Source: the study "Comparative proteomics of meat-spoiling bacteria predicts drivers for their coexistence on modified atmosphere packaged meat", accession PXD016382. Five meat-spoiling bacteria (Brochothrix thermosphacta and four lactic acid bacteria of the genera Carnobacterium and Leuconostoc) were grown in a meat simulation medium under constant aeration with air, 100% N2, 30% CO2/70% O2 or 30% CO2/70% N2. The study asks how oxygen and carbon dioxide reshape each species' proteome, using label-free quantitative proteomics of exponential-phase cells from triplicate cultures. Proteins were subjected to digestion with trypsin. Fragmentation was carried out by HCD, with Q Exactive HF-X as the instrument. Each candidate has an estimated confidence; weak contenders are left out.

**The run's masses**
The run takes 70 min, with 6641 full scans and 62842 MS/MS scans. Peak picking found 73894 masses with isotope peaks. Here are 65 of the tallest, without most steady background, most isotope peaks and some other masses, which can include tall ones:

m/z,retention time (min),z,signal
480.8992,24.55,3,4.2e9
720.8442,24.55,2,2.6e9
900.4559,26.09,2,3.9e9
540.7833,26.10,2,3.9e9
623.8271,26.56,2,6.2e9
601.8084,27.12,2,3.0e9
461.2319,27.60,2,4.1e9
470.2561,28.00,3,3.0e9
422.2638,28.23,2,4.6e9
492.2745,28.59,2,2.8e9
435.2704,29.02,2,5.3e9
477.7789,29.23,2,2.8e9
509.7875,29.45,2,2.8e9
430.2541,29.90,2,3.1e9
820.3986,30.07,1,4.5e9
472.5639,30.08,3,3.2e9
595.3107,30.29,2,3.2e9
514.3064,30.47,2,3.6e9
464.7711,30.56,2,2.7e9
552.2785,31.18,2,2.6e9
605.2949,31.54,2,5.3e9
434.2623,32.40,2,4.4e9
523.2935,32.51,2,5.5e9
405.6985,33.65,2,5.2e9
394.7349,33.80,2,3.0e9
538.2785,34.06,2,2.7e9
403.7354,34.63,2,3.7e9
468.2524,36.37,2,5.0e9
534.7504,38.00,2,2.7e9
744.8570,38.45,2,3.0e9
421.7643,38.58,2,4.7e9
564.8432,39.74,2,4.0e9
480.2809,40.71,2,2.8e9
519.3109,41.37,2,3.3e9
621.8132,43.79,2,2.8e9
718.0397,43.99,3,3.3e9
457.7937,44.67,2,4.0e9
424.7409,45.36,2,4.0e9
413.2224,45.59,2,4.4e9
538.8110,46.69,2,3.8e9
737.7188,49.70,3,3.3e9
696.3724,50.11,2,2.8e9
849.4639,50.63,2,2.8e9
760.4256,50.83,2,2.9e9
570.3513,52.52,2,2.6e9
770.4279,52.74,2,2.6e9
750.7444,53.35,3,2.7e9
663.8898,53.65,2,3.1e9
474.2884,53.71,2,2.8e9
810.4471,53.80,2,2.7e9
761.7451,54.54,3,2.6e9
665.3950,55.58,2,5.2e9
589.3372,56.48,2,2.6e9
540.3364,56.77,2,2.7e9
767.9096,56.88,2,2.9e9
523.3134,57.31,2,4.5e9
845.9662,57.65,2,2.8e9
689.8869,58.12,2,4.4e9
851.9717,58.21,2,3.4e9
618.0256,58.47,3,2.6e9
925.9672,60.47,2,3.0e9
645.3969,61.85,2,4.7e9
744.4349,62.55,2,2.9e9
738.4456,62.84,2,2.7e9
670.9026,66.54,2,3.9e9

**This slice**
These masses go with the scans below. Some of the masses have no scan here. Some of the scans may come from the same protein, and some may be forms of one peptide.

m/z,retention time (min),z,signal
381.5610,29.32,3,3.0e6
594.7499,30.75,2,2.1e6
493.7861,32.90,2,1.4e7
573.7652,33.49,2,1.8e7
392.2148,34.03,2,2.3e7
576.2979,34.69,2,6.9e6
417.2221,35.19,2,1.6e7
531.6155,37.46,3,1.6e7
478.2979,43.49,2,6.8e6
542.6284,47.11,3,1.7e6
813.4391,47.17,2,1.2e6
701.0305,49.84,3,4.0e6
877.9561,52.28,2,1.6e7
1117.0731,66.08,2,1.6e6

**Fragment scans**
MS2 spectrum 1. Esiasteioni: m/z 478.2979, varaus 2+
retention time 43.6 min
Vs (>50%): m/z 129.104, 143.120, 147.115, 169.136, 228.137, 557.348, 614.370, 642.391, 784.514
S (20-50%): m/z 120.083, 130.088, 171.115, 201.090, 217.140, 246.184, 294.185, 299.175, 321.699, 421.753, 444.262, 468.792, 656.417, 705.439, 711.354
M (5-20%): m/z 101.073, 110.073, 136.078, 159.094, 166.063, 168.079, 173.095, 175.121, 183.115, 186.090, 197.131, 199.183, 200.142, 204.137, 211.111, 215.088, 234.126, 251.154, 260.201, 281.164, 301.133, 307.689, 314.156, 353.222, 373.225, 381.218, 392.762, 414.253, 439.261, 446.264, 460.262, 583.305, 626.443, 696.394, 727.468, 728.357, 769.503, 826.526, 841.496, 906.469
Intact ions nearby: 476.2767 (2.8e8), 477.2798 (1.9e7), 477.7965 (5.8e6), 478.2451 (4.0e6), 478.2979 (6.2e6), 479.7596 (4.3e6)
Interpretation: IHGFQLLK
Assignment confidence: moderate
Protein: Nuclease SbcCD subunit D (sbcD, A0AAW9K0U8), if the peptide is right
Fragment annotation: {"imm(Q)": 101.073, "imm(H)": 110.073, "imm(F)": 120.083, "y1-H2O": 129.104, "y1-NH3": 130.088, "y1": 147.115, "b2": 251.154, "y2": 260.201, "y6++": 353.222, "y7++": 421.753, "b5": 583.305, "b6": 696.394, "y6": 705.439}

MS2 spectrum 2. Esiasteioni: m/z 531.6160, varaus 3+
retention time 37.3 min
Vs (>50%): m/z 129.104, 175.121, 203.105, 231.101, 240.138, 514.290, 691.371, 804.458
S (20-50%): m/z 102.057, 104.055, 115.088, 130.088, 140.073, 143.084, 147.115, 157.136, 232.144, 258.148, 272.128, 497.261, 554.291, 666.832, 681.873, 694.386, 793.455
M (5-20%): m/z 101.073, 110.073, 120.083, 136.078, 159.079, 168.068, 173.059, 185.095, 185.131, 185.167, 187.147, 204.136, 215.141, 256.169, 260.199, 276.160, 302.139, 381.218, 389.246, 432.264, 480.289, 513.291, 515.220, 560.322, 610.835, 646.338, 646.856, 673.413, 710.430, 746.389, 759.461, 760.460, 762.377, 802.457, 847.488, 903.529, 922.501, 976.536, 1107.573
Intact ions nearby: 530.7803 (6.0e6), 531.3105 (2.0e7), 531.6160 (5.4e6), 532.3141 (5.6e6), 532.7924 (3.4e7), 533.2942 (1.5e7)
Interpretation: TEAAIMEHHALLEK
Assignment confidence: very strong
Protein: CCA-adding enzyme (cca, A0AAW9JY30)
Fragment annotation: {"imm(E)": 102.057, "imm(M)": 104.055, "imm(H)": 110.073, "y1-H2O": 129.104, "y1-NH3": 130.088, "y1": 147.115, "a2": 203.105, "b2": 231.101, "int. AAI": 256.169, "y2-H2O": 258.148, "int. EAA": 272.128, "y2": 276.160, "b3": 302.139, "y3": 389.246, "y9++": 554.291, "y10++": 610.835, "y12++": 681.873, "y6": 710.430, "y13++": 746.389, "y7": 847.488, "y8": 976.536, "y9": 1107.573}

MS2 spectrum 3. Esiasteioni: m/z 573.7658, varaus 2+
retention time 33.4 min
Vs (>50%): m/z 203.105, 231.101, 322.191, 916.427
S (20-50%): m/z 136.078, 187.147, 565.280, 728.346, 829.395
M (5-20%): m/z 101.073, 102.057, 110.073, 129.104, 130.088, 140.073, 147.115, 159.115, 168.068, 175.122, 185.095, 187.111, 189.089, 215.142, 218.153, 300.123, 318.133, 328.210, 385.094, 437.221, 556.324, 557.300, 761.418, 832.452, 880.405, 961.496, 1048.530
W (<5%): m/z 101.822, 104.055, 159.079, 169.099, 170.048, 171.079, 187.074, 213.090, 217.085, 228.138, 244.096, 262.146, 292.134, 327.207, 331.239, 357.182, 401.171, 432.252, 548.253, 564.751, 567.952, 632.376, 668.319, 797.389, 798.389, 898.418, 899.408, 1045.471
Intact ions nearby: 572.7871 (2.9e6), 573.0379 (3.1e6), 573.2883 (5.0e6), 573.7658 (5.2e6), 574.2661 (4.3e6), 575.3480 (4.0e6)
Interpretation: TESTYQDFR
Assignment confidence: very strong
Protein: CCA-adding enzyme (cca, A0AAW9JY30)
Fragment annotation: {"imm(Q)": 101.073, "imm(E)": 102.057, "imm(Y)": 136.078, "int. ST-H2O": 171.079, "y1": 175.122, "int. ST": 189.089, "a2": 203.105, "b2-H2O": 213.090, "int. ES": 217.085, "b2": 231.101, "int. QD": 244.096, "int. YQ": 292.134, "b3-H2O": 300.123, "b3": 318.133, "y2": 322.191, "b4-H2O": 401.171, "y3": 437.221, "y4-NH3": 548.253, "y4": 565.280, "y5": 728.346, "y6": 829.395, "y7-H2O": 898.418, "y7-NH3": 899.408, "y7": 916.427, "y8": 1045.471}
Likely also present: VSEAESIAVDK [z=2] - y1 147.115, b2 187.111, y4 432.252, y7 761.418, y8 832.452, y9 961.496, y10 1048.530

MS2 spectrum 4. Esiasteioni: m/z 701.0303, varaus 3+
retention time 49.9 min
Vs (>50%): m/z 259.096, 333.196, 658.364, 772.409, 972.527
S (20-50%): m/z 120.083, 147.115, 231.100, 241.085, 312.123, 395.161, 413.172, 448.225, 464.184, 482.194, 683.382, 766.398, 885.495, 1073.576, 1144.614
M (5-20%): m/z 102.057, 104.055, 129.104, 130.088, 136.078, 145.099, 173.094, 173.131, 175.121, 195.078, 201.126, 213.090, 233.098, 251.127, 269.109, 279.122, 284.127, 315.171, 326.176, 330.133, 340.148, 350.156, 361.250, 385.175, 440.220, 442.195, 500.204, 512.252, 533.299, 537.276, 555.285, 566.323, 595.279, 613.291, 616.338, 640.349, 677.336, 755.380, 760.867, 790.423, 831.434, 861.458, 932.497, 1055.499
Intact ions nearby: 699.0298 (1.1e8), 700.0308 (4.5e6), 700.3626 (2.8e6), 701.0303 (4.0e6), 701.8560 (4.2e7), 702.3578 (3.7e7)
Interpretation: MHALLTGESDLAALETHYK isolated at M+1
Assignment confidence: very strong
Protein: CCA-adding enzyme (cca, A0AAW9JY30)
Fragment annotation: {"imm(E)": 102.057, "imm(M)": 104.055, "y1-H2O": 129.104, "y1-NH3": 130.088, "imm(Y)": 136.078, "y1": 147.115, "b2": 269.109, "b3": 340.148, "b5": 566.323, "y5": 677.336, "y6-H2O": 772.409, "y6": 790.423, "y7": 861.458, "y8": 932.497, "b10": 1055.499}

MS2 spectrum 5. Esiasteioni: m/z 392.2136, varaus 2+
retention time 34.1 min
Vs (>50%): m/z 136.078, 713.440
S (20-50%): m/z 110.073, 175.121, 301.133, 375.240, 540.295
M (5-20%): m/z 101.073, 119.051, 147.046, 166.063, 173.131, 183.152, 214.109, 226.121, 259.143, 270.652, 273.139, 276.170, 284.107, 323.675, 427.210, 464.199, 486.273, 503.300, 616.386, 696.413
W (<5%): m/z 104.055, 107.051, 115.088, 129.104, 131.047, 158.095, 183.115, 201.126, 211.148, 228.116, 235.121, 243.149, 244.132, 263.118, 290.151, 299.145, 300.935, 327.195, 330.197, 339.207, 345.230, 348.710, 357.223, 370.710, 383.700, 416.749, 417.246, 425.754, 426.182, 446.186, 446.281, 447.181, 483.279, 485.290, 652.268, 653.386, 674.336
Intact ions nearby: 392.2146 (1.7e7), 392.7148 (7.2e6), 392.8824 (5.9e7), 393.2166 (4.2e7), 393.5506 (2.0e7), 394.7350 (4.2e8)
Interpretation: no peptide assigned

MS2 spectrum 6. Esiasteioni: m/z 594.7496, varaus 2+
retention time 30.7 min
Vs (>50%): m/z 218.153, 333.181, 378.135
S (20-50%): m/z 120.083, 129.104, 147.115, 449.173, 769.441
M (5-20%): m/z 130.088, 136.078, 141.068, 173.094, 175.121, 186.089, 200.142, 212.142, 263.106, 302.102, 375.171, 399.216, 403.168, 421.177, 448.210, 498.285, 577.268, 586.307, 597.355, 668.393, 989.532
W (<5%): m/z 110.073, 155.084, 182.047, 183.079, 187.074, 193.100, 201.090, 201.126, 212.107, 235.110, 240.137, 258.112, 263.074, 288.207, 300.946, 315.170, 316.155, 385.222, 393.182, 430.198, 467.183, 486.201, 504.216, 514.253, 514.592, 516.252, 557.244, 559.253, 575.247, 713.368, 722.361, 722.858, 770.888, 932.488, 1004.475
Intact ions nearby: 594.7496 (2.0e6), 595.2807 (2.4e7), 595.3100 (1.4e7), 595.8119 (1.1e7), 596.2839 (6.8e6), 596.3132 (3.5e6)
Interpretation: unassigned

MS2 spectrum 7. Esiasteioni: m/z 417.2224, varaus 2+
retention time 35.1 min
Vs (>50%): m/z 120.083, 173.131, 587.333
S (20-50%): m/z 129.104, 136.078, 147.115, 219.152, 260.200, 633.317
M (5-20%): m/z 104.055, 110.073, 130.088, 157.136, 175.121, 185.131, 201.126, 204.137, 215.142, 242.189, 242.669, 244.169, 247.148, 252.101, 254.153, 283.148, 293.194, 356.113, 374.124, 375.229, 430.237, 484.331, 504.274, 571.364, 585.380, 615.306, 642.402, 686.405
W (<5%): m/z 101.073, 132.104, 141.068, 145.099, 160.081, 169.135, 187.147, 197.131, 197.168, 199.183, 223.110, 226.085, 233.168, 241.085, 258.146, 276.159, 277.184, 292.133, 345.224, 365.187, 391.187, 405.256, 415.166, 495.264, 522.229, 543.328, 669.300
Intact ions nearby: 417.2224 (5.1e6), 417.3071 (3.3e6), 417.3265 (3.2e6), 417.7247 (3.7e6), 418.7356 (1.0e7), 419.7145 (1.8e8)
Interpretation: SLEEDLK
Assignment confidence: very strong
Protein: CCA-adding enzyme (cca, A0AAW9JY30)
Fragment annotation: {"y1-H2O": 129.104, "y1-NH3": 130.088, "y1": 147.115, "a2": 173.131, "b2": 201.126, "y2-H2O": 242.189, "y2": 260.200, "int. EED-H2O": 356.113, "int. EED": 374.124, "y3": 375.229, "y4": 504.274, "y5-H2O": 615.306, "y5": 633.317}

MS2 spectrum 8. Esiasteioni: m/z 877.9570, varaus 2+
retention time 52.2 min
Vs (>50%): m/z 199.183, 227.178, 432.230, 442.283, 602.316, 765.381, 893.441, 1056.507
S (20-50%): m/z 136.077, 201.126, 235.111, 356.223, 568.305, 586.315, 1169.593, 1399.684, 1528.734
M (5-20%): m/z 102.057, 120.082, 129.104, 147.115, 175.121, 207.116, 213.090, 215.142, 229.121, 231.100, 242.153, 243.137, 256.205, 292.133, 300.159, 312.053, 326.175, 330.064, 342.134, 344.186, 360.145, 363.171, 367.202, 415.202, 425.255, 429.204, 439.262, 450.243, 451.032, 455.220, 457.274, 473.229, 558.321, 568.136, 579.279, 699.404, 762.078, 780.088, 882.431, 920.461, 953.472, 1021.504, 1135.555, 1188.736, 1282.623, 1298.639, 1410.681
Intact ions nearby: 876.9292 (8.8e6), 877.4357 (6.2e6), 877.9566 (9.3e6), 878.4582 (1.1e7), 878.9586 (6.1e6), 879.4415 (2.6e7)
Interpretation: LIETELYQYC[Carbamidomethyl]PGLR
Assignment confidence: very strong
Protein: CCA-adding enzyme (cca, A0AAW9JY30)
Fragment annotation: {"imm(E)": 102.057, "imm(Y)": 136.077, "y1": 175.121, "a2": 199.183, "int. ET-H2O": 213.090, "int. IE-CO": 215.142, "b2": 227.178, "int. ET": 231.100, "int. IE": 243.137, "int. YQ": 292.133, "int. IET-H2O": 326.175, "int. ETE-H2O": 342.134, "int. IET": 344.186, "b3": 356.223, "int. ETE": 360.145, "y4-NH3": 425.255, "b4-H2O": 439.262, "y4": 442.283, "b4": 457.274, "int. IETE": 473.229, "a5": 558.321, "b5-H2O": 568.305, "b5": 586.315, "y5": 602.316, "b6": 699.404, "y6": 765.381, "y7": 893.441, "y8": 1056.507, "y9": 1169.593, "y10": 1298.639, "y11": 1399.684, "b11": 1410.681, "y12": 1528.734}

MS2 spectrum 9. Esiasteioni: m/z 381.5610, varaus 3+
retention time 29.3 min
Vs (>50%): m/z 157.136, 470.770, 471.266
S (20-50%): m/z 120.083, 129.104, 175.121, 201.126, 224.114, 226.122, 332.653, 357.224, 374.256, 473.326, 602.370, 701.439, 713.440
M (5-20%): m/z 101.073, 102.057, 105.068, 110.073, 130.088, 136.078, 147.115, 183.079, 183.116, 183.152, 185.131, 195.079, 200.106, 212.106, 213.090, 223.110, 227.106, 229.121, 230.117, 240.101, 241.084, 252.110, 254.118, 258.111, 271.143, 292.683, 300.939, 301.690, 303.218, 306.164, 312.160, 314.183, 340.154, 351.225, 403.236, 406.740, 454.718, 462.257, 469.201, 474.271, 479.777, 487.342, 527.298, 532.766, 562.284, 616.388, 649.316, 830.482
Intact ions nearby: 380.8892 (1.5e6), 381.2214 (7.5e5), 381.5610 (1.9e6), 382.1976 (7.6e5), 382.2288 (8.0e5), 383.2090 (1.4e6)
Interpretation: AIQEVEVAKR
Assignment confidence: very strong
Protein: CCA-adding enzyme (cca, A0AAW9JY30)
Fragment annotation: {"imm(Q)": 101.073, "imm(E)": 102.057, "a2": 157.136, "y1": 175.121, "b2": 185.131, "y5-H2O++": 292.683, "y5++": 301.690, "y2": 303.218, "y6++": 351.225, "y3": 374.256, "y7-H2O++": 406.740, "y8-H2O++": 470.770, "y8-NH3++": 471.266, "y4": 473.326, "y8++": 479.777, "y5": 602.370, "y6": 701.439, "y7": 830.482}

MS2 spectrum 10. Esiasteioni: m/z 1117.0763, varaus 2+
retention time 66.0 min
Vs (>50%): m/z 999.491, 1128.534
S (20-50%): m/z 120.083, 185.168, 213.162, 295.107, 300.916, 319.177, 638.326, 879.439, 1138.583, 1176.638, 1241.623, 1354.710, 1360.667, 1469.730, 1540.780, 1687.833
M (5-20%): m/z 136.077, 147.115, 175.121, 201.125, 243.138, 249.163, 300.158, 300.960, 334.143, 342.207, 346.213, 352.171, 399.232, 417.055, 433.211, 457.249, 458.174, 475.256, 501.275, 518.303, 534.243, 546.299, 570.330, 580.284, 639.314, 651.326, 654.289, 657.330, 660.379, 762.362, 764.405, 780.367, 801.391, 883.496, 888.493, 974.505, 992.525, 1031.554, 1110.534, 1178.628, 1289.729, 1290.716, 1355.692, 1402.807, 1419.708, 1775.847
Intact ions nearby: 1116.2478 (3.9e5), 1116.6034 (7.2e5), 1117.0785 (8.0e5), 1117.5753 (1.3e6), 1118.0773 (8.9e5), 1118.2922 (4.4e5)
Interpretation: VLEGFFADLIEPTYYEAQK
Assignment confidence: very strong
Protein: Nuclease SbcCD subunit D (sbcD, A0AAW9K0U8)
Fragment annotation: {"imm(F)": 120.083, "imm(Y)": 136.077, "y1": 147.115, "a2": 185.168, "b2": 213.162, "int. LE": 243.138, "int. LEG": 300.158, "int. EGF": 334.143, "b3": 342.207, "y3": 346.213, "int. GFF": 352.171, "b4": 399.232, "y4-H2O": 457.249, "y4": 475.256, "a5": 518.303, "b5": 546.299, "y5": 638.326, "int. PTYYE": 654.289, "b7": 764.405, "y6": 801.391, "b8": 879.439, "b9-H2O": 974.505, "b9": 992.525, "y8": 999.491, "y9-H2O": 1110.534, "y9": 1128.534, "y10": 1241.623, "y11": 1354.710, "y12": 1469.730, "y13": 1540.780, "y14": 1687.833}

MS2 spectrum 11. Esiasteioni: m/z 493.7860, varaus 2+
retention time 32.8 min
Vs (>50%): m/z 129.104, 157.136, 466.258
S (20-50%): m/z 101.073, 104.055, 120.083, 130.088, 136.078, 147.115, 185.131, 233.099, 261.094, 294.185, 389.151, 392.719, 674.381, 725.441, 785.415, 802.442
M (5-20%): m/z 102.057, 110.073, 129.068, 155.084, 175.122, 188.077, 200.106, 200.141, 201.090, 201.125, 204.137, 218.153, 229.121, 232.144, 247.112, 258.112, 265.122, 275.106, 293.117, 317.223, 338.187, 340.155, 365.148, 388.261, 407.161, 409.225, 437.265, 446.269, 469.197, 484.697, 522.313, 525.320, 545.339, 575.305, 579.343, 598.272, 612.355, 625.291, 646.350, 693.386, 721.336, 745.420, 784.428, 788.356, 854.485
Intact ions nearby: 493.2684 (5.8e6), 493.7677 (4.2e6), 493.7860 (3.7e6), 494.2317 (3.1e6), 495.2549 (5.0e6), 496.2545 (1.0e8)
Against scan 9, the neutral mass is about 156.10 Da lighter. The peaks in common include scan 9's b2. Shifted by that mass: that scan's y2 to 147.115 (y1 here), y3 to 218.153 (y2 here), y4 to 317.223 (y3 here), y5 to 446.269 (y4 here), y6 to 545.339 (y5 here).
Interpretation: AIQEVEVAK
Assignment confidence: very strong
Protein: CCA-adding enzyme (cca, A0AAW9JY30)
Fragment annotation: {"imm(Q)": 101.073, "imm(E)": 102.057, "y1-H2O": 129.104, "y1-NH3": 130.088, "y1": 147.115, "a2": 157.136, "b2": 185.131, "y2-H2O": 200.141, "y2-NH3": 201.125, "y2": 218.153, "y3": 317.223, "y7-H2O++": 392.719, "y4": 446.269, "y5": 545.339, "y6": 674.381, "y7-H2O": 784.428, "y7-NH3": 785.415, "y7": 802.442}
Likely also present: MELSHAIGK [z=2] - y2 204.137, b2 261.094, y4 388.261, y5 525.320, b5 598.272, y6 612.355, y7 725.441, y8 854.485

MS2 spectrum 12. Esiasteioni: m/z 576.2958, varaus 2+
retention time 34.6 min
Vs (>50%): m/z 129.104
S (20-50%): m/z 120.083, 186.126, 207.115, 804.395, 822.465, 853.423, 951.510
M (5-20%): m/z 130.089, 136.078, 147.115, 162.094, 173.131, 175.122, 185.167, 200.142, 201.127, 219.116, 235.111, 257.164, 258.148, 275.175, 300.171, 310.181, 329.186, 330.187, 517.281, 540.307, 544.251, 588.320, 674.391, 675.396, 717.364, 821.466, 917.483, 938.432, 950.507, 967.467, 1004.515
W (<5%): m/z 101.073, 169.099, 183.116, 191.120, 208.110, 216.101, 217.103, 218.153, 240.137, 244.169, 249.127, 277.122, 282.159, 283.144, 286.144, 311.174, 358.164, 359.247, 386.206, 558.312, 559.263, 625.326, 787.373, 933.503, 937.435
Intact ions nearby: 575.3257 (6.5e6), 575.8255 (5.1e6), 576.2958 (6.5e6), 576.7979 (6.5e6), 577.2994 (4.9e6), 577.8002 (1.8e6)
Interpretation: FSISEANQQK
Assignment confidence: very strong
Protein: Nuclease SbcCD subunit D (sbcD, A0AAW9K0U8)
Fragment annotation: {"imm(Q)": 101.073, "imm(F)": 120.083, "y1-H2O": 129.104, "y1-NH3": 130.089, "y1": 147.115, "a2": 207.115, "b2-H2O": 217.103, "b2": 235.111, "y2-H2O": 257.164, "y2-NH3": 258.148, "y2": 275.175, "b3-H2O": 330.187, "y3-NH3": 386.206, "y4": 517.281, "y5": 588.320, "y6": 717.364, "y7-NH3": 787.373, "y7": 804.395, "y8": 917.483, "y9": 1004.515}
Likely also present: GKNPMSLDYK [z=2] - b2 186.126, b3 300.171, y2 310.181, y5 625.326, y7 853.423, y8 967.467

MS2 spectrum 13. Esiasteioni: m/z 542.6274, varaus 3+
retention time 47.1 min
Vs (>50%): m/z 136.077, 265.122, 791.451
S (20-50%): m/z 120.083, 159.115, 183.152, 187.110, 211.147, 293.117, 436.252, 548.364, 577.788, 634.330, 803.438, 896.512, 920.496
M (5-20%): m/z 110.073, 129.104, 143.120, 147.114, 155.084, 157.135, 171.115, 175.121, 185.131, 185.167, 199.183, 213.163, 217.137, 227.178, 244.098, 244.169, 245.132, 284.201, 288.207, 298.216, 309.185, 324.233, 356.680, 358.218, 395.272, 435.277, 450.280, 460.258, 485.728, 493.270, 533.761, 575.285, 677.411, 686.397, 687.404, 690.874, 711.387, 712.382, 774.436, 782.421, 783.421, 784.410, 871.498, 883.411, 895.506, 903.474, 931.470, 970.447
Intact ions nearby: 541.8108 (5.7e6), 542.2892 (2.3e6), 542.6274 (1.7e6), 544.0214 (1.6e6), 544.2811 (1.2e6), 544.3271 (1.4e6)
Interpretation: FPILAISGNHDSPTR isolated at M+1
Assignment confidence: very strong
Protein: Nuclease SbcCD subunit D (sbcD, A0AAW9K0U8)
Fragment annotation: {"imm(H)": 110.073, "imm(F)": 120.083, "y1": 175.121, "a2": 217.137, "b2": 245.132, "int. ILA": 298.216, "int. PIL": 324.233, "y6++": 356.680, "b3": 358.218, "int. PILA": 395.272, "y4": 460.258, "y9++": 485.728, "y14+++": 493.270, "y10-NH3++": 533.761, "y5": 575.285, "y11++": 577.788, "y12++": 634.330, "y13++": 690.874, "y8": 883.411, "b9-H2O": 895.506, "b9-H2O isotope": 896.512, "y9": 970.447}

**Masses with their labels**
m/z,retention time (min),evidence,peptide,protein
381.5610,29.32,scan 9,AIQEVEVAKR,cca
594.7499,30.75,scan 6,unlabelled,-
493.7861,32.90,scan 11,AIQEVEVAK,cca
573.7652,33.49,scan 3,TESTYQDFR,cca
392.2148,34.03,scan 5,unlabelled,-
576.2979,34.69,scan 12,FSISEANQQK,sbcD
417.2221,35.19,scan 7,SLEEDLK,cca
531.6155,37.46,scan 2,TEAAIMEHHALLEK,cca
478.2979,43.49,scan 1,IHGFQLLK (uncertain),"sbcD, if the peptide is right"
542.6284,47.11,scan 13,FPILAISGNHDSPTR isolated at M+1,sbcD
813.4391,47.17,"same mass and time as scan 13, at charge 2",FPILAISGNHDSPTR isolated at M+1,sbcD
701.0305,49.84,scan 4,MHALLTGESDLAALETHYK isolated at M+1,cca
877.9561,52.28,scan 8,LIETELYQYC[Carbamidomethyl]PGLR,cca
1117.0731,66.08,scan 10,VLEGFFADLIEPTYYEAQK,sbcD

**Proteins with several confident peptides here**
- Scans 2, 3, 4, 7, 8, 9 and 11: 7 peptides of CCA-adding enzyme (cca, A0AAW9JY30). These scans cover residues 87-95, 105-111, 178-191, 217-230, 280-289 and 318-336 of its 397 residues.
- Scans 10, 12 and 13: 3 peptides of Nuclease SbcCD subunit D (sbcD, A0AAW9K0U8). These scans cover residues 76-90, 231-240 and 268-286 of its 383 residues. Scan 1 may belong here too.